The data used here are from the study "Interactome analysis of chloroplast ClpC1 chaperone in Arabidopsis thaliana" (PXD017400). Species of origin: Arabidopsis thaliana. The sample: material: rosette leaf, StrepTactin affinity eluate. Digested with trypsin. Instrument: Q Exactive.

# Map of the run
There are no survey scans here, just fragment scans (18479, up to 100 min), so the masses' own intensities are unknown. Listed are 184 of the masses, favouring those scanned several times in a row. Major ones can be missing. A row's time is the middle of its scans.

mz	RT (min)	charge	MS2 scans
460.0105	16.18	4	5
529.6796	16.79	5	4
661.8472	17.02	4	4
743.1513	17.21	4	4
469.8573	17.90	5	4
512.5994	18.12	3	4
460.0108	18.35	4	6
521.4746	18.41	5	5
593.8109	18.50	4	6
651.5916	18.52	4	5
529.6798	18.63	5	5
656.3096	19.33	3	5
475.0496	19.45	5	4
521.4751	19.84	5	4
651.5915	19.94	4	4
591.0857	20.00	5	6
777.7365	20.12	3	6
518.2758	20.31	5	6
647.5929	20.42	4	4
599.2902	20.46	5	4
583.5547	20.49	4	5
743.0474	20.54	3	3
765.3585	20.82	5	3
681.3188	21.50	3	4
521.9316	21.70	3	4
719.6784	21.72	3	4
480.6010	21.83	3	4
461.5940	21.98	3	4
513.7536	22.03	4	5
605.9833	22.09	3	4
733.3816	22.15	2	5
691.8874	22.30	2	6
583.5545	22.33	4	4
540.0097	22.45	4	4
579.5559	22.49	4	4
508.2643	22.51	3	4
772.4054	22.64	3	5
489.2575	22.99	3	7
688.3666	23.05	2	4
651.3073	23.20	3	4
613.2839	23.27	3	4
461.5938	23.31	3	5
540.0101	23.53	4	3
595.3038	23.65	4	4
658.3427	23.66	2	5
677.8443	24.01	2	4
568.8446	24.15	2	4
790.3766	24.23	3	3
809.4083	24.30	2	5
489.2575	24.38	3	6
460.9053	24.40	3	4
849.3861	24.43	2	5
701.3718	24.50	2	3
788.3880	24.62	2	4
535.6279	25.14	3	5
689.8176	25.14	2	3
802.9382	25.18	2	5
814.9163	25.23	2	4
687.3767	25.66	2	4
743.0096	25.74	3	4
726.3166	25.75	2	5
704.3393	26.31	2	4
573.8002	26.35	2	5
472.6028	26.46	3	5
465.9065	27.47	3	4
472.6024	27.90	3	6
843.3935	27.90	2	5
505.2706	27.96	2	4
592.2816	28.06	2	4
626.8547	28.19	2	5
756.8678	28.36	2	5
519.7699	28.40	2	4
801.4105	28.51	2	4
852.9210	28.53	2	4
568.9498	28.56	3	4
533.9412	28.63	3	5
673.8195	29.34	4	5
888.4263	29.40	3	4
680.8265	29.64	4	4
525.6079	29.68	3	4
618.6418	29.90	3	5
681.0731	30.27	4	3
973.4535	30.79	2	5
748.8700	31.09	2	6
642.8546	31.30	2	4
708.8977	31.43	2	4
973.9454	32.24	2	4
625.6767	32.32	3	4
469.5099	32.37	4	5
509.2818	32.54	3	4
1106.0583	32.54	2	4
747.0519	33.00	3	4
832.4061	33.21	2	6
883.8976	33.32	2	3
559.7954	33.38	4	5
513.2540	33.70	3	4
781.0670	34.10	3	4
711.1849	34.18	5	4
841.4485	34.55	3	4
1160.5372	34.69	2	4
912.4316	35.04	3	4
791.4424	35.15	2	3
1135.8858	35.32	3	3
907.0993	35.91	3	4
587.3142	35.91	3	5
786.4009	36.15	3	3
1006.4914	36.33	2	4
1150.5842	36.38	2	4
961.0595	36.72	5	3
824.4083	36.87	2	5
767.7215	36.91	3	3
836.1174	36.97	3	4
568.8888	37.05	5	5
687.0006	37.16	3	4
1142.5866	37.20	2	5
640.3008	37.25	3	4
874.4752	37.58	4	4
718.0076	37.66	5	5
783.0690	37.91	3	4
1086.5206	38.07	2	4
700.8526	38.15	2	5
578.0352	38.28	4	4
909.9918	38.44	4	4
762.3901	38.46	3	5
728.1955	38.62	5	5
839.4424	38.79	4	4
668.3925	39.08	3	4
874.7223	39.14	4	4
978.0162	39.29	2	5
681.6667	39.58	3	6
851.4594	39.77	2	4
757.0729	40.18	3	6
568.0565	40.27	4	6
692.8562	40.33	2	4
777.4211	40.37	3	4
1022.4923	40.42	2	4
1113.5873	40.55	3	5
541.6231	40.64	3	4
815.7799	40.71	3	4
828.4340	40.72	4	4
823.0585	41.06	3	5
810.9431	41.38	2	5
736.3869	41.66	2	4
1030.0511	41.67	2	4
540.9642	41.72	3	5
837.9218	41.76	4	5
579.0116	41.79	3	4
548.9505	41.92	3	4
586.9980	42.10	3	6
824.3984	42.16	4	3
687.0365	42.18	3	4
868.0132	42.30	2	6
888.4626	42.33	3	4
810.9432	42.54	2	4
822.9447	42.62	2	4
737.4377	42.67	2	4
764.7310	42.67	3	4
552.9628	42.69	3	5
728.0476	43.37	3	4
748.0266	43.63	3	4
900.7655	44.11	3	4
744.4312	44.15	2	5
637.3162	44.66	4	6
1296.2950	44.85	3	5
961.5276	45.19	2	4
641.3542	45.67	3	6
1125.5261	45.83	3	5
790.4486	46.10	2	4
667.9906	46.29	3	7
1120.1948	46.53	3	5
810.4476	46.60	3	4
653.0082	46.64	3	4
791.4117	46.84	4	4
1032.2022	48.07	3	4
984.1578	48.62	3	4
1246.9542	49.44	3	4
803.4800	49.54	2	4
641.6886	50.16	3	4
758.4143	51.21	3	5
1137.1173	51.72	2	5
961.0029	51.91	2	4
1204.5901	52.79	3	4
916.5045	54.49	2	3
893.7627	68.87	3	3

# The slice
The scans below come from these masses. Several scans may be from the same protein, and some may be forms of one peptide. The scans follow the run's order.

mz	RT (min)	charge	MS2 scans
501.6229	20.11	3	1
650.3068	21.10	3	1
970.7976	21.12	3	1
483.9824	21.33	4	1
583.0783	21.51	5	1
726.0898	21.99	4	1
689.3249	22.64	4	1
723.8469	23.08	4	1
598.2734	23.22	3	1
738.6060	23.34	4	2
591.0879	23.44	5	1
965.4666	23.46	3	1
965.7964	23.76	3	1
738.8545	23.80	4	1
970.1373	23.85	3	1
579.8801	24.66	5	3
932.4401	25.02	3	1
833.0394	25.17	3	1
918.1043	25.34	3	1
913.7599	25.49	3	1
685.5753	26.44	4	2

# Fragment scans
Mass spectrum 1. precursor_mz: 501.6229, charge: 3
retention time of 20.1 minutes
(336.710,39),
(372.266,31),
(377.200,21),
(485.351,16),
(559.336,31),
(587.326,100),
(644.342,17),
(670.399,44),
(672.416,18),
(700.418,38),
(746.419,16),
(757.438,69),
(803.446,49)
Fragment ions:
m/z 372.266: y3 +KPK
m/z 485.351: y4 +I
m/z 746.419: y6 +C[Carbamidomethyl]T
m/z 803.446: y7 +G
m/z 670.399: y12^2
m/z 377.200: b3 +YGR
m/z 587.326: b5 +PL
m/z 700.418: b6 +L
m/z 757.438: b7 +G
m/z 559.336: a5
Proposed peptides:
* YGRPLLGC[Carbamidomethyl]TIKPK | 0.99
Source protein: Ribulose bisphosphate carboxylase large chain (rbcL, O03042)

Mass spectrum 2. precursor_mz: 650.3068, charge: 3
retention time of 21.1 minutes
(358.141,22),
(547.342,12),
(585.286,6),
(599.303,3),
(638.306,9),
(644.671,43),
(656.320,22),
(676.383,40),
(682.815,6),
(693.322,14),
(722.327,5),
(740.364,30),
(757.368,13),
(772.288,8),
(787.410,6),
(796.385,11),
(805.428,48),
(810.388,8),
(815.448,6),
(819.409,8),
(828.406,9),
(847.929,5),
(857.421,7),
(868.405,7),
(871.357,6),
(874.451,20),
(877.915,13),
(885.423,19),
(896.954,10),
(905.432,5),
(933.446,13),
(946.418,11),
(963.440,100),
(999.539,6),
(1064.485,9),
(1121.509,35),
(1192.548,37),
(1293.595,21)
Fragment ions:
m/z 963.440: y7
m/z 1064.485: y8 +T
m/z 1121.509: y9 +G
m/z 1192.548: y10 +A
m/z 1293.595: y11 +T
m/z 682.815: y12^2 +A
m/z 796.385: y14^2 +LN
m/z 877.915: y15^2 +Y
m/z 585.286: b5
m/z 656.320: b6 +A
m/z 757.368: b7 +T
m/z 828.406: b8 +A
m/z 885.423: b9 +G
m/z 946.418: y7-NH3
m/z 638.306: b6-H2O
m/z 810.388: b8-H2O
m/z 868.405: b9-NH3
Proposed peptides:
* GHYLNATAGTC[Carbamidomethyl]E[Dehydrated]EM[Oxidation]IKR | 0.30
* GHYLNATAGTC[Carbamidomethyl]E[Dehydrated]EM[Oxidation]LKR | 0.30
* GHYLNATAGTC[Carbamidomethyl]EE[Dehydrated]M[Oxidation]IKR | 0.30
Source protein: Ribulose bisphosphate carboxylase large chain (rbcL, O03042) (or a close relative)

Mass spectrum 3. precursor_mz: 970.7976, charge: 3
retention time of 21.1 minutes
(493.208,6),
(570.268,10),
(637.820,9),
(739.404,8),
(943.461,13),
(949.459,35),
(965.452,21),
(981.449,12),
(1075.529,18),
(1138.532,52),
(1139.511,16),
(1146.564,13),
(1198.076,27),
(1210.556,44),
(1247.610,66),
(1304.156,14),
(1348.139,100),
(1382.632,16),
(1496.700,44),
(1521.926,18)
Fragment ions:
m/z 981.449: y7
m/z 1139.511: y9 +GT
m/z 570.268: y9^2
m/z 1210.556: y10 +A
m/z 1382.632: y12 +AT
m/z 1496.700: y13 +N
m/z 1348.139: y24^2
m/z 1138.532: b11
m/z 965.452: b19^2
m/z 949.459: prec-CH4SO^3
Proposed peptides:
* SQAETGEIKGHYLNATAGTC[Carbamidomethyl]EEM[Oxidation]IKR | 0.45
* SQAETGEIKGHYLNATAGTC[Carbamidomethyl]EEM[Oxidation]LKR | 0.45
These differ only by I and L, which have the same mass.
Source protein: Ribulose bisphosphate carboxylase large chain (rbcL, O03042)

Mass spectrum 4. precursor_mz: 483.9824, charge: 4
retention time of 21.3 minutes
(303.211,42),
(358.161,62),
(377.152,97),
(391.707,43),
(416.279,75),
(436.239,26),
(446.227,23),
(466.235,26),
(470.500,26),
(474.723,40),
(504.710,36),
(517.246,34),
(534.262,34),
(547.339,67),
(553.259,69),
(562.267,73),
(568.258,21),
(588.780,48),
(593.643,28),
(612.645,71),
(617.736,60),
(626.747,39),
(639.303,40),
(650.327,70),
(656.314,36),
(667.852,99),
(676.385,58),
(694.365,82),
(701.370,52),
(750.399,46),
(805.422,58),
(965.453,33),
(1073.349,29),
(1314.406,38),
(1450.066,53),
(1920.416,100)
Fragment ions:
m/z 303.211: y2 +KR
m/z 547.339: y4 +MI
m/z 676.385: y5 +E
m/z 805.422: y6 +E
m/z 965.453: y7 +C[Carbamidomethyl]
m/z 553.259: y9^2 +GT[Dehydrated]
m/z 588.780: y10^2 +A
m/z 639.303: y11^2 +T
m/z 656.314: b6
Proposed peptides:
* GHYLNATAGT[Dehydrated]C[Carbamidomethyl]EEMIKR | 0.45
* GHYLNATAGT[Dehydrated]C[Carbamidomethyl]EEMLKR | 0.45
* none of these | 0.10
These differ only by I and L, which have the same mass.
Source protein: Ribulose bisphosphate carboxylase large chain (rbcL, O03042) (or a close relative)

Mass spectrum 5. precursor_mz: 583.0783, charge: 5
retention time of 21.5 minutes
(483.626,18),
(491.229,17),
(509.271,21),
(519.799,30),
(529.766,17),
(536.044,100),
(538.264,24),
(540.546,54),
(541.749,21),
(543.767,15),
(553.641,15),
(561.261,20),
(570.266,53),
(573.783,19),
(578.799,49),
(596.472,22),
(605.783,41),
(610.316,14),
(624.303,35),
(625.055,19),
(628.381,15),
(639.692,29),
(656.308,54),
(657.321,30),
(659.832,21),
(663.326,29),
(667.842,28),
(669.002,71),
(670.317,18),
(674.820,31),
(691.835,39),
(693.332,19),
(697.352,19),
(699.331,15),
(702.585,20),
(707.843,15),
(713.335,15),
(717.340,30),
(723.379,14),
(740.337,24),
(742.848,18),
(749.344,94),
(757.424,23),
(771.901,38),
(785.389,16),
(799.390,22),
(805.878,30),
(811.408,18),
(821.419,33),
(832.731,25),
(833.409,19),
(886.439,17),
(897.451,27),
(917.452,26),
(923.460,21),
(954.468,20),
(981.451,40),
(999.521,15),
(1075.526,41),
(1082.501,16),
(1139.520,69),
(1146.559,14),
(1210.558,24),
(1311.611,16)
Fragment ions:
m/z 821.419: y6
m/z 981.451: y7 +C[Carbamidomethyl]
m/z 491.229: y7^2
m/z 1082.501: y8 +T
m/z 541.749: y8^2
m/z 1139.520: y9 +G
m/z 570.266: y9^2
m/z 1210.558: y10 +A
m/z 605.783: y10^2
m/z 1311.611: y11 +T
m/z 656.308: y11^2
m/z 691.835: y12^2 +A
m/z 749.344: y13^2 +N[Deamidated]
m/z 805.878: y14^2 +L
m/z 699.331: y18^3
m/z 832.731: y22^3
m/z 707.843: b13^2
m/z 628.381: y5-CH4SO
m/z 757.424: y6-CH4SO
m/z 917.452: y7-CH4SO
m/z 1075.526: y9-CH4SO
m/z 538.264: y9-CH4SO^2
m/z 1146.559: y10-CH4SO
m/z 573.783: y10-CH4SO^2
m/z 624.303: y11-CH4SO^2
m/z 717.340: y13-CH4SO^2
m/z 740.337: y13-H2O^2
m/z 561.261: b11-NH3^2
Proposed peptides:
* SQAETGEIKGHYLN[Deamidated]ATAGTC[Carbamidomethyl]EEM[Oxidation]IKR | 0.45
* SQAETGEIKGHYLN[Deamidated]ATAGTC[Carbamidomethyl]EEM[Oxidation]LKR | 0.45
These differ only by I and L, which have the same mass.
Source protein: Ribulose bisphosphate carboxylase large chain (rbcL, O03042)

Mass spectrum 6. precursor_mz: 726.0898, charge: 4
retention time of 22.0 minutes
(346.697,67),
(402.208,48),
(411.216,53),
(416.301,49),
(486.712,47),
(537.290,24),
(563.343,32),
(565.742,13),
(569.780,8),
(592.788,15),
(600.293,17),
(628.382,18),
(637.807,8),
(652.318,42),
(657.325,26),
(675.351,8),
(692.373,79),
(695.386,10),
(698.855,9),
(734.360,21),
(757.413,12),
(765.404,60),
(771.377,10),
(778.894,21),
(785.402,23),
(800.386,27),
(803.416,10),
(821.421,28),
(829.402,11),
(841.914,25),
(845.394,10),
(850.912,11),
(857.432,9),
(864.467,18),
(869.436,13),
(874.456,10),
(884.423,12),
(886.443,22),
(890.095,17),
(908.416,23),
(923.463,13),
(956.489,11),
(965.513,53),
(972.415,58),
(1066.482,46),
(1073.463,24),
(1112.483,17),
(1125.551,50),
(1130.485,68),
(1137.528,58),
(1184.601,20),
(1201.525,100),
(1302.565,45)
Fragment ions:
m/z 416.301: y3 +IKR
m/z 563.343: y4 +M[Oxidation]
m/z 692.373: y5 +E
m/z 346.697: y5^2
m/z 821.421: y6 +E
m/z 411.216: y6^2
m/z 972.415: y7 +C[Trioxidation]
m/z 486.712: y7^2
m/z 1073.463: y8 +T
m/z 1130.485: y9 +G
m/z 565.742: y9^2
m/z 1201.525: y10 +A
m/z 1302.565: y11 +T
m/z 829.402: y22^3
m/z 569.780: b11^2
m/z 800.386: b15^2
m/z 850.912: b16^2 +T
m/z 886.443: b17^2 +A
m/z 628.382: y5-CH4SO
m/z 675.351: y5-NH3
m/z 803.416: y6-H2O
m/z 402.208: y6-H2O^2
m/z 908.416: y7-CH4SO
m/z 1066.482: y9-CH4SO
m/z 1112.483: y9-H2O
m/z 1137.528: y10-CH4SO
m/z 698.855: b13-H2O^2
m/z 841.914: b16-H2O^2
Proposed peptides:
* SQAETGEIKGHYLNATAGTC[Trioxidation]EEM[Oxidation]IKR | 0.20
* SQAETGEIKGHYLNATAGTC[Trioxidation]EEM[Oxidation]LKR | 0.20
* none of these | 0.60
These differ only by I and L, which have the same mass.
Source protein: Ribulose bisphosphate carboxylase large chain (rbcL, O03042), if the peptide is right

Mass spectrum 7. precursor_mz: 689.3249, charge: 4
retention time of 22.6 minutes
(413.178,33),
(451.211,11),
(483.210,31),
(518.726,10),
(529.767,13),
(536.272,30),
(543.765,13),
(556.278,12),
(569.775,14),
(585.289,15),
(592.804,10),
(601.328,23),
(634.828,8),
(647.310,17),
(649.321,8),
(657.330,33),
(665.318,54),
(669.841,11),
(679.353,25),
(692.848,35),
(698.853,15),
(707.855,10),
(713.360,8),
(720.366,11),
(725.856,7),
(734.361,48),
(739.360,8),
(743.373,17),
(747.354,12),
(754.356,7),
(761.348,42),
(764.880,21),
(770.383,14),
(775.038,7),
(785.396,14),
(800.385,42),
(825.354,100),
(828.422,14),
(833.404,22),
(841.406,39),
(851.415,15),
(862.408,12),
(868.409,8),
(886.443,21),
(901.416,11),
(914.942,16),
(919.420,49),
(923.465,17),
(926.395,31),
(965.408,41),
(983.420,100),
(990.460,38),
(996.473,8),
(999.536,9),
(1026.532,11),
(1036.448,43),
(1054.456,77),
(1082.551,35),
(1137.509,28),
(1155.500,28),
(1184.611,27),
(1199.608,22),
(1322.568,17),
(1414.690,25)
Fragment ions:
m/z 536.272: y4
m/z 665.318: y5 +E
m/z 825.354: y6 +C[Carbamidomethyl]
m/z 413.178: y6^2
m/z 926.395: y7 +T
m/z 983.420: y8 +G
m/z 1054.456: y9 +A
m/z 1155.500: y10 +T
m/z 569.775: b11^2
m/z 1414.690: b13 +YL
m/z 707.855: b13^2
m/z 764.880: b14^2 +N
m/z 800.385: b15^2 +A
m/z 886.443: b17^2 +TA
m/z 914.942: b18^2 +G
m/z 647.310: y5-H2O
m/z 761.348: y6-CH4SO
m/z 919.420: y8-CH4SO
m/z 965.408: y8-H2O
m/z 483.210: y8-H2O^2
m/z 990.460: y9-CH4SO
m/z 1036.448: y9-H2O
m/z 518.726: y9-H2O^2
m/z 1137.509: y10-H2O
m/z 1322.568: y12-H2O
m/z 868.409: y15-H2O^2
m/z 698.853: b13-H2O^2
Proposed peptides:
* SQAETGEIKGHYLNATAGTC[Carbamidomethyl]EEM[Oxidation]IK | 0.45
* SQAETGEIKGHYLNATAGTC[Carbamidomethyl]EEM[Oxidation]LK | 0.45
These differ only by I and L, which have the same mass.
Source protein: Ribulose bisphosphate carboxylase large chain (rbcL, O03042)

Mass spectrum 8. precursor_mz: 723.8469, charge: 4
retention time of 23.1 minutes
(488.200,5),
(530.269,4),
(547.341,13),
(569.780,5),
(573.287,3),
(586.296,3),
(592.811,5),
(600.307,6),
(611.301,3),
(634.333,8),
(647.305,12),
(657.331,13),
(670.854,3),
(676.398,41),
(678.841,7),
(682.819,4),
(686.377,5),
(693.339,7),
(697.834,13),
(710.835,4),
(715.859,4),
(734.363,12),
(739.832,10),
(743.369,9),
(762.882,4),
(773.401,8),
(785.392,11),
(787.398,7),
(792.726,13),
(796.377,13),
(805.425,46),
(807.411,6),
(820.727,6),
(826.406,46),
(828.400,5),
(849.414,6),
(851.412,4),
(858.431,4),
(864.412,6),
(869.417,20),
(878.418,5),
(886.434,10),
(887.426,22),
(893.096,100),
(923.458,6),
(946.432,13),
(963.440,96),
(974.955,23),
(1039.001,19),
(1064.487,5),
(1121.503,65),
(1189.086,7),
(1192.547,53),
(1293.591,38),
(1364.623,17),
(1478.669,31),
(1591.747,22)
Fragment ions:
m/z 963.440: y7
m/z 1064.487: y8 +T
m/z 1121.503: y9 +G
m/z 1192.547: y10 +A
m/z 1293.591: y11 +T
m/z 647.305: y11^2
m/z 1364.623: y12 +A
m/z 682.819: y12^2
m/z 1478.669: y13 +N
m/z 739.832: y13^2
m/z 1591.747: y14 +L
m/z 796.377: y14^2
m/z 946.432: y16^2 +HY
m/z 974.955: y17^2 +G
m/z 1039.001: y18^2 +K
m/z 792.726: y21^3 +GEI
m/z 826.406: y22^3 +T
m/z 869.417: y23^3 +E
m/z 893.096: y24^3 +A
m/z 569.780: b11^2
m/z 886.434: b17^2
m/z 657.331: y5-NH3
m/z 785.392: y6-H2O
Proposed peptides:
* SQAETGEIKGHYLNATAGTC[Carbamidomethyl]EE[Dehydrated]M[Oxidation]IKR | 0.30
* SQAETGEIKGHYLNATAGTC[Carbamidomethyl]E[Dehydrated]EM[Oxidation]IKR | 0.30
* SQAETGEIKGHYLNATAGTC[Carbamidomethyl]E[Dehydrated]EM[Oxidation]LKR | 0.30
Source protein: Ribulose bisphosphate carboxylase large chain (rbcL, O03042)

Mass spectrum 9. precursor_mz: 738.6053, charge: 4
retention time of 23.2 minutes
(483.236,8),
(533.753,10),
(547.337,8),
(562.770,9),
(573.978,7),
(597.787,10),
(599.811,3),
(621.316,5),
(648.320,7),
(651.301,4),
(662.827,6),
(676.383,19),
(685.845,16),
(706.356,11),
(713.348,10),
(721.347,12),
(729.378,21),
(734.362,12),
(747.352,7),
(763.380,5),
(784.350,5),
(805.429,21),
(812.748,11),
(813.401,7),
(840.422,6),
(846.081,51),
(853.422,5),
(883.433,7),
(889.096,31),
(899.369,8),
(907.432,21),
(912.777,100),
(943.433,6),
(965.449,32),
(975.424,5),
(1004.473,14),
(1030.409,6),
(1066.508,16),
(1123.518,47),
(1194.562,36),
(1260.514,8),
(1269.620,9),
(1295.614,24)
Fragment ions: no assignments
Proposed peptides: no confident match

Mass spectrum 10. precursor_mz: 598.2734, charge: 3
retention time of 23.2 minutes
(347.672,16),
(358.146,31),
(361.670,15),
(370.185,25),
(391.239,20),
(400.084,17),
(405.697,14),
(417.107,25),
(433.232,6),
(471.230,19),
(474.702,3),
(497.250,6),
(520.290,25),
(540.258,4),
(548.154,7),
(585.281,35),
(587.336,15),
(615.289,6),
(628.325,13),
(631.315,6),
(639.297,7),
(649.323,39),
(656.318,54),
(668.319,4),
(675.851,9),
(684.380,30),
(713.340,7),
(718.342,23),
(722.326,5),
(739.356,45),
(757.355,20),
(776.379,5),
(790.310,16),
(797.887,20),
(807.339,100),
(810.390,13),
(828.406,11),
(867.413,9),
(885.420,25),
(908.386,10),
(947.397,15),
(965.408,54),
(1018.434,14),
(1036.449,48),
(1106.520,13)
Fragment ions:
m/z 807.339: y6
m/z 908.386: y7 +T
m/z 965.408: y8 +G
m/z 1036.449: y9 +A
m/z 718.342: y13^2
m/z 358.146: b3 +GHY
m/z 471.230: b4 +L
m/z 585.281: b5 +N
m/z 656.318: b6 +A
m/z 757.355: b7 +T
m/z 828.406: b8 +A
m/z 885.420: b9 +G
m/z 790.310: y6-NH3
m/z 947.397: y8-H2O
m/z 474.702: y8-NH3^2
m/z 1018.434: y9-H2O
m/z 639.297: b6-NH3
m/z 739.356: b7-H2O
m/z 370.185: b7-H2O^2
m/z 810.390: b8-H2O
m/z 405.697: b8-H2O^2
m/z 867.413: b9-H2O
m/z 628.325: a6
Proposed peptides:
* GHYLNATAGTC[Carbamidomethyl]E[Dehydrated]EM[Oxidation]IK | 0.30
* GHYLNATAGTC[Carbamidomethyl]E[Dehydrated]EM[Oxidation]LK | 0.30
* GHYLNATAGTC[Carbamidomethyl]EE[Dehydrated]M[Oxidation]IK | 0.30
Source protein: Ribulose bisphosphate carboxylase large chain (rbcL, O03042) (or a close relative)

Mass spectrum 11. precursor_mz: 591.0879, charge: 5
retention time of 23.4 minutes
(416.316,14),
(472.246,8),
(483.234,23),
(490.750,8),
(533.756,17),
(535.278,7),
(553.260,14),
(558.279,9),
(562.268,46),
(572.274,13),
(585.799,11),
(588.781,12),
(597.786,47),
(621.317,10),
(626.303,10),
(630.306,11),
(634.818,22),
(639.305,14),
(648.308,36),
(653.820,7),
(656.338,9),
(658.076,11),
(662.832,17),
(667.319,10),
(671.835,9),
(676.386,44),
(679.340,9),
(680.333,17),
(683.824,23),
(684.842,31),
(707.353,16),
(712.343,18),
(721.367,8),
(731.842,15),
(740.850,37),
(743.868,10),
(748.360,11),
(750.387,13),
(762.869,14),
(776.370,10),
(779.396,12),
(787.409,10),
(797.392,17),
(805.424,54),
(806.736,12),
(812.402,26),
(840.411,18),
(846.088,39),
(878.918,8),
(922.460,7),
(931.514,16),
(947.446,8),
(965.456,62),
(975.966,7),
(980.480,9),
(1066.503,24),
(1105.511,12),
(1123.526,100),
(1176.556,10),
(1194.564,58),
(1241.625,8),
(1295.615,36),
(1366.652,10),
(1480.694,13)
Fragment ions: no assignments
Proposed peptides: no reliable match

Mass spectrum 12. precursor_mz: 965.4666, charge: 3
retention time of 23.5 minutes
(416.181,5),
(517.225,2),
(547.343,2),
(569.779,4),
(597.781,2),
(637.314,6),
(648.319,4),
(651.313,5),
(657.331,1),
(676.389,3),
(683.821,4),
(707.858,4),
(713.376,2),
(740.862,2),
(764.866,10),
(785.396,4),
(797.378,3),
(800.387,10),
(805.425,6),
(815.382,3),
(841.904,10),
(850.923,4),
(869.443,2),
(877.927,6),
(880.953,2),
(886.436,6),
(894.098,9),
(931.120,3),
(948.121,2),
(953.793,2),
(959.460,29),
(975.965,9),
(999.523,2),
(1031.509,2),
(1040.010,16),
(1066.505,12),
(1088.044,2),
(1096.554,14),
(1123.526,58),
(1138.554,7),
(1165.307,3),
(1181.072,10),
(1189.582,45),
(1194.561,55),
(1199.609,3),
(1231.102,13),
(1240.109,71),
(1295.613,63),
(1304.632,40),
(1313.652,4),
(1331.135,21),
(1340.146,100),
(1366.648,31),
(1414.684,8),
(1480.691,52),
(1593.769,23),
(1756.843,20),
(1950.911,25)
Fragment ions:
m/z 547.343: y4
m/z 676.389: y5 +E
m/z 805.425: y6 +E
m/z 1066.505: y8 +TC[Carbamidomethyl]
m/z 1123.526: y9 +G
m/z 1194.561: y10 +A
m/z 597.781: y10^2
m/z 1295.613: y11 +T
m/z 648.319: y11^2
m/z 1366.648: y12 +A
m/z 683.821: y12^2
m/z 1480.691: y13 +N
m/z 740.862: y13^2
m/z 1593.769: y14 +L
m/z 797.378: y14^2
m/z 1756.843: y15 +Y
m/z 1950.911: y17 +GH
m/z 975.965: y17^2
m/z 1040.010: y18^2 +K
m/z 1096.554: y19^2 +I
m/z 1189.582: y21^2 +GE
m/z 1240.109: y22^2 +T
m/z 1304.632: y23^2 +E
m/z 1340.146: y24^2 +A
m/z 416.181: b4
m/z 517.225: b5 +T
m/z 1138.554: b11
m/z 569.779: b11^2
m/z 651.313: b12^2 +Y
m/z 1414.684: b13 +L
m/z 707.858: b13^2
m/z 764.866: b14^2 +N
m/z 800.387: b15^2 +A
m/z 850.923: b16^2 +T
m/z 886.436: b17^2 +A
m/z 1031.509: y18-NH3^2
m/z 1088.044: y19-NH3^2
m/z 1181.072: y21-NH3^2
m/z 1231.102: y22-H2O^2
m/z 1331.135: y24-H2O^2
m/z 841.904: b16-H2O^2
m/z 877.927: b17-NH3^2
m/z 959.460: prec-H2O^3
Proposed peptides:
* SQAETGEIKGHYLNATAGTC[Carbamidomethyl]EEMIKR | 0.50
* SQAETGEIKGHYLNATAGTC[Carbamidomethyl]EEMLKR | 0.50
These differ only by I and L, which have the same mass.
Source protein: Ribulose bisphosphate carboxylase large chain (rbcL, O03042)

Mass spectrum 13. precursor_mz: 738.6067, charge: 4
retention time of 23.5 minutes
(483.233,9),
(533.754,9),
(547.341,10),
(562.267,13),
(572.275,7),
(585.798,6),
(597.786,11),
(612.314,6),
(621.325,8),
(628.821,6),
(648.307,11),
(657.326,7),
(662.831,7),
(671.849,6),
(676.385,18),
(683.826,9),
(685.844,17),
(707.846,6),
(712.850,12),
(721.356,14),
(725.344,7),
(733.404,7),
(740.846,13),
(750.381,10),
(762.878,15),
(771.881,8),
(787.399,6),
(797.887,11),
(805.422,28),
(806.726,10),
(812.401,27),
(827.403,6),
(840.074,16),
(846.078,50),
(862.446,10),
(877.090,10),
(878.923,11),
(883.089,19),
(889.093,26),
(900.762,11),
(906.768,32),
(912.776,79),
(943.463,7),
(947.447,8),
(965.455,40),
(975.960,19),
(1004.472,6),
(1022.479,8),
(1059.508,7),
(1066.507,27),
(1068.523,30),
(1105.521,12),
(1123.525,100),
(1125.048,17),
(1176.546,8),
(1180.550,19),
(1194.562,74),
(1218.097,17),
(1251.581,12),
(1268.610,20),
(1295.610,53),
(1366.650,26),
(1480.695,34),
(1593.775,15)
Fragment ions:
m/z 547.341: y4
m/z 676.385: y5 +E
m/z 805.422: y6 +E
m/z 965.455: y7 +C[Carbamidomethyl]
m/z 483.233: y7^2
m/z 1066.507: y8 +T
m/z 533.754: y8^2
m/z 1123.525: y9 +G
m/z 562.267: y9^2
m/z 1194.562: y10 +A
m/z 597.786: y10^2
m/z 1295.610: y11 +T
m/z 648.307: y11^2
m/z 1366.650: y12 +A
m/z 683.826: y12^2
m/z 1480.695: y13 +N
m/z 740.846: y13^2
m/z 1593.775: y14 +L
m/z 878.923: y15^2 +Y
m/z 975.960: y16^2 +H[Carbamidomethyl]
m/z 1004.472: y17^2 +G
m/z 1068.523: y18^2 +K
m/z 1125.048: y19^2 +I
m/z 750.381: y19^3
m/z 1218.097: y21^2 +GE
m/z 812.401: y21^3
m/z 1268.610: y22^2 +T
m/z 846.078: y22^3
m/z 889.093: y23^3 +E
m/z 912.776: y24^3 +A
m/z 943.463: b18^2
m/z 947.447: y7-H2O
m/z 1105.521: y9-H2O
m/z 1176.546: y10-H2O
m/z 1059.508: y18-H2O^2
Proposed peptides:
* SQAETGEIKGH[Carbamidomethyl]YLNATAGTC[Carbamidomethyl]EEMIKR | 0.25
* SQAETGEIK[Carbamidomethyl]GHYLNATAGTC[Carbamidomethyl]EEMIKR | 0.25
* SQAETGEIK[Carbamidomethyl]GHYLNATAGTC[Carbamidomethyl]EEMLKR | 0.25
* none of these | 0.25
Source protein: Ribulose bisphosphate carboxylase large chain (rbcL, O03042), if the peptide is right

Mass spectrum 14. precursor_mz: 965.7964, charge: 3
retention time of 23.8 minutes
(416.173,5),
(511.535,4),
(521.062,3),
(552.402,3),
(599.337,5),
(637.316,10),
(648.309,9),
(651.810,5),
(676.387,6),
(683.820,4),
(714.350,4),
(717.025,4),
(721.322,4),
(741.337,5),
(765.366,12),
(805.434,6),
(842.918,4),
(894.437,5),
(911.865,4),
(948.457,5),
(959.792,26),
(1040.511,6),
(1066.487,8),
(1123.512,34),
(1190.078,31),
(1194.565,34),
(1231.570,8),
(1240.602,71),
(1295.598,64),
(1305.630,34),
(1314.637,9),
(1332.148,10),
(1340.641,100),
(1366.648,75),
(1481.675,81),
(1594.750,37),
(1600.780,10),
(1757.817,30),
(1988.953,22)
Fragment ions:
m/z 676.387: y5
m/z 805.434: y6 +E
m/z 1066.487: y8 +TC[Carbamidomethyl]
m/z 1123.512: y9 +G
m/z 1194.565: y10 +A
m/z 1295.598: y11 +T
m/z 648.309: y11^2
m/z 1366.648: y12 +A
m/z 683.820: y12^2
m/z 1481.675: y13 +N[Deamidated]
m/z 741.337: y13^2
m/z 1594.750: y14 +L
m/z 1757.817: y15 +Y
m/z 1040.511: y18^2 +KGH
m/z 1190.078: y21^2 +GEI
m/z 1240.602: y22^2 +T
m/z 1340.641: y24^2 +AE
m/z 416.173: b4
m/z 765.366: b14^2
m/z 1600.780: b15 +A
m/z 1231.570: y22-H2O^2
m/z 1332.148: y24-NH3^2
m/z 959.792: prec-H2O^3
Proposed peptides:
* SQAETGEIKGHYLN[Deamidated]ATAGTC[Carbamidomethyl]EEMIKR | 0.50
* SQAETGEIKGHYLN[Deamidated]ATAGTC[Carbamidomethyl]EEMLKR | 0.50
These differ only by I and L, which have the same mass.
Source protein: Ribulose bisphosphate carboxylase large chain (rbcL, O03042)

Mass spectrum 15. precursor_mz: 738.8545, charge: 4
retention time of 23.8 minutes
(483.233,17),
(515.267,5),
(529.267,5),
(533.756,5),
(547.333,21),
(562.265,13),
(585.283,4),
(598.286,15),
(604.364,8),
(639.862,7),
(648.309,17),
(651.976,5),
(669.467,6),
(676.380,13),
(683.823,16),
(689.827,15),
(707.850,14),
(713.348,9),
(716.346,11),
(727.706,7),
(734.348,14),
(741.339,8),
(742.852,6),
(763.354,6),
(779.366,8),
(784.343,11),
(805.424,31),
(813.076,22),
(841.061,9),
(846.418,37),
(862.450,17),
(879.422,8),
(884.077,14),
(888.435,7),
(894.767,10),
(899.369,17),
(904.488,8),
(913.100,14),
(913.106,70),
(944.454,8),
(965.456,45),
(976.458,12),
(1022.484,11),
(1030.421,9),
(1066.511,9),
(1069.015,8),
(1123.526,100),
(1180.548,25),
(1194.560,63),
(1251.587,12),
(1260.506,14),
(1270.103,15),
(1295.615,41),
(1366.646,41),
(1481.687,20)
Fragment ions: no assignments
Proposed peptides: unidentified

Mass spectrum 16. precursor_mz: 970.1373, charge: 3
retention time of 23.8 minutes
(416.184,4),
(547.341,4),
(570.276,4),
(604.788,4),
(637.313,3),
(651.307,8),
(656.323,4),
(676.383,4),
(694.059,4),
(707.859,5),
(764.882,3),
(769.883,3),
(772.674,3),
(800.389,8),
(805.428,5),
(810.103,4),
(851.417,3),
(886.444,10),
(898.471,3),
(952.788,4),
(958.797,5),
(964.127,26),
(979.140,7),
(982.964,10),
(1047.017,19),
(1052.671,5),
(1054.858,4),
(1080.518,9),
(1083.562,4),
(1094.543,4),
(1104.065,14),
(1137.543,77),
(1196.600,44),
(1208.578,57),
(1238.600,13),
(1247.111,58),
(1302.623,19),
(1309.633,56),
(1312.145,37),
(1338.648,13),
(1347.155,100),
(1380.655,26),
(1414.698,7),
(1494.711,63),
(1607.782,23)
Fragment ions:
m/z 547.341: y4
m/z 676.383: y5 +E
m/z 805.428: y6 +E
m/z 1080.518: y8 +TC[Propionamide]
m/z 1137.543: y9 +G
m/z 1208.578: y10 +A
m/z 604.788: y10^2
m/z 1309.633: y11 +T
m/z 1380.655: y12 +A
m/z 1494.711: y13 +N
m/z 1607.782: y14 +L
m/z 982.964: y17^2 +GHY
m/z 1047.017: y18^2 +K
m/z 1196.600: y21^2 +GEI
m/z 1247.111: y22^2 +T
m/z 1347.155: y24^2 +AE
m/z 416.184: b4
m/z 651.307: b12^2
m/z 1414.698: b13 +L
m/z 707.859: b13^2
m/z 764.882: b14^2 +N
m/z 800.389: b15^2 +A
m/z 886.444: b17^2 +TA
m/z 1094.543: y19-H2O^2
m/z 1238.600: y22-NH3^2
m/z 1302.623: y23-H2O^2
m/z 1338.648: y24-NH3^2
m/z 964.127: prec-H2O^3
Proposed peptides:
* SQAETGEIKGHYLNATAGTC[Propionamide]EEMIKR | 0.35
* SQAETGEIKGHYLNATAGTC[Propionamide]EEMLKR | 0.35
* none of these | 0.30
These differ only by I and L, which have the same mass.
Source protein: Ribulose bisphosphate carboxylase large chain (rbcL, O03042), if the peptide is right

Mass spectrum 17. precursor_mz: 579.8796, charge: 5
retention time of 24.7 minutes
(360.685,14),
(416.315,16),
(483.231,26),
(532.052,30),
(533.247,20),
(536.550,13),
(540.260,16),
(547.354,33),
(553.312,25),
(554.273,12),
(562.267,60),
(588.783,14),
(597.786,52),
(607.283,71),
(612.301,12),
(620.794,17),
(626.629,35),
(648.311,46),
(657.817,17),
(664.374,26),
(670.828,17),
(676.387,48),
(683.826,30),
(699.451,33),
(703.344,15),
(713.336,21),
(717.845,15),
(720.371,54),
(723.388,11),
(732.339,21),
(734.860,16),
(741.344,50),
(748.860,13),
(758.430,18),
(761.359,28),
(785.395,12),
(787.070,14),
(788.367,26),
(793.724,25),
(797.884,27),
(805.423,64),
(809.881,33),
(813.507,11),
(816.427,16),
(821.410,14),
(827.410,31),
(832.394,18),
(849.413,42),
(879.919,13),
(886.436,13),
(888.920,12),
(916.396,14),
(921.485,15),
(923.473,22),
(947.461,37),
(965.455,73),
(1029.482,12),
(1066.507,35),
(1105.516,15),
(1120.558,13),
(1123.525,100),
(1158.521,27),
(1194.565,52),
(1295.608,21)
Fragment ions:
m/z 676.387: y5
m/z 805.423: y6 +E
m/z 965.455: y7 +C[Carbamidomethyl]
m/z 483.231: y7^2
m/z 1066.507: y8 +T
m/z 1123.525: y9 +G
m/z 562.267: y9^2
m/z 1194.565: y10 +A
m/z 597.786: y10^2
m/z 1295.608: y11 +T
m/z 648.311: y11^2
m/z 683.826: y12^2 +A
m/z 741.344: y13^2 +N[Deamidated]
m/z 797.884: y14^2 +L
m/z 793.724: y21^3
m/z 827.410: y22^3 +T
m/z 947.461: y7-H2O
m/z 1105.516: y9-H2O
m/z 588.783: y10-H2O^2
m/z 732.339: y13-H2O^2
m/z 1120.558: b11-H2O
Proposed peptides:
* SQAETGEIKGHYLN[Deamidated]ATAGTC[Carbamidomethyl]EEMIKR | 0.45
* SQAETGEIKGHYLN[Deamidated]ATAGTC[Carbamidomethyl]EEMLKR | 0.45
These differ only by I and L, which have the same mass.
Source protein: Ribulose bisphosphate carboxylase large chain (rbcL, O03042)

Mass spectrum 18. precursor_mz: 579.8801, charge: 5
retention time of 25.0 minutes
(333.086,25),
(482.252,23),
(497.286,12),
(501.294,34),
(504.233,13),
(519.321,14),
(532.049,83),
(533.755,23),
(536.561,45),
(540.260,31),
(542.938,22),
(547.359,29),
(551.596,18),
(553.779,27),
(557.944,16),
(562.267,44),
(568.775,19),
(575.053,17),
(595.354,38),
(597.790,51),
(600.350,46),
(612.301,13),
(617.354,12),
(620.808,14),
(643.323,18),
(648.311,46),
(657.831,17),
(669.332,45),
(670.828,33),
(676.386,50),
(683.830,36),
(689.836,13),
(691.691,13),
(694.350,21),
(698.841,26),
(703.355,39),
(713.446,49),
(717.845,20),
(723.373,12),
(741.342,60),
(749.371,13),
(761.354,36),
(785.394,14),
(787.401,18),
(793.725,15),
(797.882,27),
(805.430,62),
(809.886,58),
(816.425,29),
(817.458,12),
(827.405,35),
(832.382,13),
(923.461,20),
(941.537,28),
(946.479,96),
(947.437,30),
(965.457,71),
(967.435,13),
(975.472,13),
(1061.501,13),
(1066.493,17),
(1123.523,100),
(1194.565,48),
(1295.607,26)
Fragment ions:
m/z 676.386: y5
m/z 805.430: y6 +E
m/z 965.457: y7 +C[Carbamidomethyl]
m/z 1066.493: y8 +T
m/z 533.755: y8^2
m/z 1123.523: y9 +G
m/z 562.267: y9^2
m/z 1194.565: y10 +A
m/z 597.790: y10^2
m/z 1295.607: y11 +T
m/z 648.311: y11^2
m/z 683.830: y12^2 +A
m/z 741.342: y13^2 +N[Deamidated]
m/z 797.882: y14^2 +L
m/z 793.725: y21^3
m/z 827.405: y22^3 +T
m/z 787.401: y6-H2O
m/z 947.437: y7-H2O
m/z 967.435: y17-H2O^2
m/z 698.841: b13-H2O^2
Proposed peptides:
* SQAETGEIKGHYLN[Deamidated]ATAGTC[Carbamidomethyl]EEMIKR | 0.45
* SQAETGEIKGHYLN[Deamidated]ATAGTC[Carbamidomethyl]EEMLKR | 0.45
These differ only by I and L, which have the same mass.
Source protein: Ribulose bisphosphate carboxylase large chain (rbcL, O03042)

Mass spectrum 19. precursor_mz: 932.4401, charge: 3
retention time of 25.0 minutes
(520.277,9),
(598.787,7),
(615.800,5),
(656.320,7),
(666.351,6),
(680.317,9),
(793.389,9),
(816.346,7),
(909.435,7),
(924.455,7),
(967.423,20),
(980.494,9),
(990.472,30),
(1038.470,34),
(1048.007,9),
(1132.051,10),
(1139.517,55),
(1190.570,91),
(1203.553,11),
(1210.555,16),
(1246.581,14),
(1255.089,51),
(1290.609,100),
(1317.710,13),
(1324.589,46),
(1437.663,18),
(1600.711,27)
Fragment ions:
m/z 520.277: y4
m/z 967.423: y8
m/z 1038.470: y9 +A
m/z 1139.517: y10 +T
m/z 1210.555: y11 +A
m/z 1324.589: y12 +N
m/z 1437.663: y13 +L
m/z 1600.711: y14 +Y
m/z 990.472: y17^2 +K[Carbamidomethyl]GH
m/z 1190.570: y21^2
m/z 1255.089: y22^2 +E
m/z 1290.609: y23^2 +A
m/z 793.389: b14^2
m/z 1246.581: y22-NH3^2
Proposed peptides:
* SQAETGEIK[Carbamidomethyl]GHYLNATAGTC[Carbamidomethyl]EEMIK | 0.30
* SQAETGEIK[Carbamidomethyl]GHYLNATAGTC[Carbamidomethyl]EEMLK | 0.30
* SQAETGEIKGH[Carbamidomethyl]YLNATAGTC[Carbamidomethyl]EEMIK | 0.15
* none of these | 0.25
Source protein: Ribulose bisphosphate carboxylase large chain (rbcL, O03042), if the peptide is right

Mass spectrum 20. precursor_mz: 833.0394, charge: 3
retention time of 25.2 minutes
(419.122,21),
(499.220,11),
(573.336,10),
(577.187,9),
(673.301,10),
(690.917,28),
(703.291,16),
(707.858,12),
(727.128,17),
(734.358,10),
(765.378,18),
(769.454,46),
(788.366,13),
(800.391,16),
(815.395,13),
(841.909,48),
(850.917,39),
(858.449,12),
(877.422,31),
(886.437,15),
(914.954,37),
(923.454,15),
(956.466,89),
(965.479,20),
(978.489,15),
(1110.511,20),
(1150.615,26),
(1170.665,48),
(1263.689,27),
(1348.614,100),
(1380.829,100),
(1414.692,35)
Fragment ions:
m/z 703.291: b7
m/z 1414.692: b13
m/z 707.858: b13^2
m/z 800.391: b15^2 +NA
m/z 850.917: b16^2 +T
m/z 886.437: b17^2 +A
m/z 914.954: b18^2 +G
m/z 965.479: b19^2 +T
m/z 499.220: b5-H2O
m/z 841.909: b16-H2O^2
m/z 877.422: b17-H2O^2
m/z 956.466: b19-H2O^2
m/z 419.122: C[Carbamidomethyl]EE internal
Proposed peptides:
* SQAETGEIKGHYLNATAGTC[Carbamidomethyl]EEM | 0.90
Source protein: Ribulose bisphosphate carboxylase large chain (rbcL, O03042)

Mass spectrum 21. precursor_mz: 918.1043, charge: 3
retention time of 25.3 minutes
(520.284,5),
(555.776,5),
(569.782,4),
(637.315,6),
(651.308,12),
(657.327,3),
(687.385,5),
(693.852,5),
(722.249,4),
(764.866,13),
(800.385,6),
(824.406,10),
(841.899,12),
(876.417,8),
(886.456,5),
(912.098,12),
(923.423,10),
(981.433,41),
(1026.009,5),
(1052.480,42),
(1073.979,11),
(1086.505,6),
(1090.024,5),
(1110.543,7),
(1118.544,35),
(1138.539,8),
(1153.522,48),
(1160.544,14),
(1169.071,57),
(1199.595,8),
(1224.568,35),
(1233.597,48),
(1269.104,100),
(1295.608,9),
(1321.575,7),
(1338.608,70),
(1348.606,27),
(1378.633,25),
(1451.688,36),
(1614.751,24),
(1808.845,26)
Fragment ions:
m/z 520.284: y4
m/z 981.433: y8
m/z 1052.480: y9 +A
m/z 1153.522: y10 +T
m/z 1224.568: y11 +A
m/z 1338.608: y12 +N
m/z 1451.688: y13 +L
m/z 1614.751: y14 +Y
m/z 876.417: y15^2 +H
m/z 1808.845: y16 +G
m/z 1090.024: y19^2 +EIK
m/z 1118.544: y20^2 +G
m/z 1169.071: y21^2 +T
m/z 1233.597: y22^2 +E
m/z 1269.104: y23^2 +A
m/z 1138.539: b11
m/z 569.782: b11^2
m/z 651.308: b12^2 +Y
m/z 764.866: b14^2 +LN
m/z 800.385: b15^2 +A
m/z 1321.575: y12-NH3
m/z 1160.544: y21-NH3^2
m/z 841.899: b16-H2O^2
m/z 912.098: prec-H2O^3
Proposed peptides:
* SQAETGEIKGHYLNATAGTC[Propionamide]EEMIK | 0.35
* SQAETGEIKGHYLNATAGTC[Propionamide]EEMLK | 0.35
* none of these | 0.30
These differ only by I and L, which have the same mass.
Source protein: Ribulose bisphosphate carboxylase large chain (rbcL, O03042), if the peptide is right

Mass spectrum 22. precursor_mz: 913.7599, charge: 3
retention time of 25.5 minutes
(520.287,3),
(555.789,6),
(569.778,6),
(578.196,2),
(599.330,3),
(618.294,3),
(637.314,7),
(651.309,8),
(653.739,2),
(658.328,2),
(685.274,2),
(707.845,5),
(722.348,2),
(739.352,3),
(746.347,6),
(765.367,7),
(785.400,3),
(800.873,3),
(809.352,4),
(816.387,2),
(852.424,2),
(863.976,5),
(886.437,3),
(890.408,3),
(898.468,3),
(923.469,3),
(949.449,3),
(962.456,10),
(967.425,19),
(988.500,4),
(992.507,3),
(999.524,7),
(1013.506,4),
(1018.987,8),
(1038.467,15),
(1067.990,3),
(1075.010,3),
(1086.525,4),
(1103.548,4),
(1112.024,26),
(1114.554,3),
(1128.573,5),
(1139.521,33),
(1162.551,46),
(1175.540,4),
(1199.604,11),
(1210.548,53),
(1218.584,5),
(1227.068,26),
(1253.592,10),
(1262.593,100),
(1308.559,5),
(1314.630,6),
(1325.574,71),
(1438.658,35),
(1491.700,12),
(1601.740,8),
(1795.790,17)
Fragment ions:
m/z 520.287: y4
m/z 809.352: y6 +C[Carbamidomethyl]E
m/z 967.425: y8 +GT
m/z 1038.467: y9 +A
m/z 1139.521: y10 +T
m/z 1210.548: y11 +A
m/z 1325.574: y12 +N[Deamidated]
m/z 1438.658: y13 +L
m/z 1601.740: y14 +Y
m/z 1795.790: y16 +GH
m/z 962.456: y17^2 +K
m/z 1018.987: y18^2 +I
m/z 1112.024: y20^2 +GE
m/z 1162.551: y21^2 +T
m/z 1227.068: y22^2 +E
m/z 1262.593: y23^2 +A
m/z 816.387: b8
m/z 569.778: b11^2 +KGH
m/z 651.309: b12^2 +Y
m/z 707.845: b13^2 +L
m/z 765.367: b14^2 +N[Deamidated]
m/z 800.873: b15^2 +A
m/z 1308.559: y12-NH3
m/z 1075.010: y19-NH3^2
m/z 1253.592: y23-H2O^2
m/z 685.274: b7-H2O
Proposed peptides:
* SQAETGEIKGHYLN[Deamidated]ATAGTC[Carbamidomethyl]EEMIK | 0.50
* SQAETGEIKGHYLN[Deamidated]ATAGTC[Carbamidomethyl]EEMLK | 0.50
These differ only by I and L, which have the same mass.
Source protein: Ribulose bisphosphate carboxylase large chain (rbcL, O03042)

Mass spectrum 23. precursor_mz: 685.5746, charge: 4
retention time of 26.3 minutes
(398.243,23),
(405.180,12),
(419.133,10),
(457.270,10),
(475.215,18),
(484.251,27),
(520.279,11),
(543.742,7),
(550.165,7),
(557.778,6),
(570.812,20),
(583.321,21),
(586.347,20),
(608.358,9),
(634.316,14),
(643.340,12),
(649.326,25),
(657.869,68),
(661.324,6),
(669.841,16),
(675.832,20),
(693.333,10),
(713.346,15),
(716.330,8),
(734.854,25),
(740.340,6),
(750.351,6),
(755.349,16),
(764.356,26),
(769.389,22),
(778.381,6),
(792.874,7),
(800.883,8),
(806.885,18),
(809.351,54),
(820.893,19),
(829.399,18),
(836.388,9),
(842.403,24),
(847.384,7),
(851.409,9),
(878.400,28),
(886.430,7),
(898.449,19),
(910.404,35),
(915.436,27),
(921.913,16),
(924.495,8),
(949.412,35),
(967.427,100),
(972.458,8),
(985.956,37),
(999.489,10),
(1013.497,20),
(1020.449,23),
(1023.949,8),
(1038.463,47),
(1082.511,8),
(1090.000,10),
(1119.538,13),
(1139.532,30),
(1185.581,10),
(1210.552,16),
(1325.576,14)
Fragment ions:
m/z 520.279: y4
m/z 649.326: y5 +E
m/z 809.351: y6 +C[Carbamidomethyl]
m/z 405.180: y6^2
m/z 910.404: y7 +T
m/z 967.427: y8 +G
m/z 1038.463: y9 +A
m/z 1210.552: y11 +AT
m/z 1325.576: y12 +N[Deamidated]
m/z 800.883: b15^2
m/z 851.409: b16^2 +T
m/z 915.436: b18^2 +AG
m/z 949.412: y8-H2O
m/z 475.215: y8-H2O^2
m/z 1020.449: y9-H2O
m/z 842.403: b16-H2O^2
m/z 878.400: b17-NH3^2
m/z 550.165: C[Carbamidomethyl]EEM internal
Proposed peptides:
* SQAETGEIKGHYLN[Deamidated]ATAGTC[Carbamidomethyl]EEMIK | 0.85
* none of these | 0.15
Source protein: Ribulose bisphosphate carboxylase large chain (rbcL, O03042)

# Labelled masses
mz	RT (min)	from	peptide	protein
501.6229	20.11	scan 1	YGRPLLGC[Carbamidomethyl]TIKPK	rbcL
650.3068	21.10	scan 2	GHYLNATAGTC[Carbamidomethyl]E[Dehydrated]EM[Oxidation]IKR (site uncertain)	rbcL (or a close relative)
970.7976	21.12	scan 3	SQAETGEIKGHYLNATAGTC[Carbamidomethyl]EEM[Oxidation]IKR (I or L uncertain)	rbcL
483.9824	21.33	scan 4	GHYLNATAGT[Dehydrated]C[Carbamidomethyl]EEMIKR (I or L uncertain)	rbcL (or a close relative)
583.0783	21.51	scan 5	SQAETGEIKGHYLN[Deamidated]ATAGTC[Carbamidomethyl]EEM[Oxidation]IKR (I or L uncertain)	rbcL
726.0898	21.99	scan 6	SQAETGEIKGHYLNATAGTC[Trioxidation]EEM[Oxidation]IKR (only a guess)	rbcL, if the peptide is right
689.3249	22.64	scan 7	SQAETGEIKGHYLNATAGTC[Carbamidomethyl]EEM[Oxidation]IK (I or L uncertain)	rbcL
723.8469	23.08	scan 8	SQAETGEIKGHYLNATAGTC[Carbamidomethyl]EE[Dehydrated]M[Oxidation]IKR (site uncertain)	rbcL
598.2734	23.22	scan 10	GHYLNATAGTC[Carbamidomethyl]E[Dehydrated]EM[Oxidation]IK (site uncertain)	rbcL (or a close relative)
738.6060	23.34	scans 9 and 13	SQAETGEIKGH[Carbamidomethyl]YLNATAGTC[Carbamidomethyl]EEMIKR (only a guess)	rbcL, if the peptide is right
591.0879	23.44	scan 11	unassigned	-
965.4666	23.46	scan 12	SQAETGEIKGHYLNATAGTC[Carbamidomethyl]EEMIKR (I or L uncertain)	rbcL
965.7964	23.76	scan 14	SQAETGEIKGHYLN[Deamidated]ATAGTC[Carbamidomethyl]EEMIKR (I or L uncertain)	rbcL
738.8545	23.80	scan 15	unassigned	-
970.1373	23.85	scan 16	SQAETGEIKGHYLNATAGTC[Propionamide]EEMIKR (only a guess)	rbcL, if the peptide is right
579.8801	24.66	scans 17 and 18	SQAETGEIKGHYLN[Deamidated]ATAGTC[Carbamidomethyl]EEMIKR (I or L uncertain)	rbcL
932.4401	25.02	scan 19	SQAETGEIK[Carbamidomethyl]GHYLNATAGTC[Carbamidomethyl]EEMIK (only a guess)	rbcL, if the peptide is right
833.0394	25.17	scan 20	SQAETGEIKGHYLNATAGTC[Carbamidomethyl]EEM	rbcL
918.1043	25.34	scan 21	SQAETGEIKGHYLNATAGTC[Propionamide]EEMIK (only a guess)	rbcL, if the peptide is right
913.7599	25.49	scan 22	SQAETGEIKGHYLN[Deamidated]ATAGTC[Carbamidomethyl]EEMIK (I or L uncertain)	rbcL
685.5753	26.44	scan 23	SQAETGEIKGHYLN[Deamidated]ATAGTC[Carbamidomethyl]EEMIK	rbcL

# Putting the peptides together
- Scans 1, 2, 3, 4, 5, 7, 8, 10, 12, 14, 17, 18, 20, 22 and 23: 6 peptides of Ribulose bisphosphate carboxylase large chain (rbcL, O03042). These scans cover residues 165-177 and 228-253 of its 479 residues. 2 of the peptides could also come from a close relative. Scans 6, 13, 16, 19 and 21 may belong here too.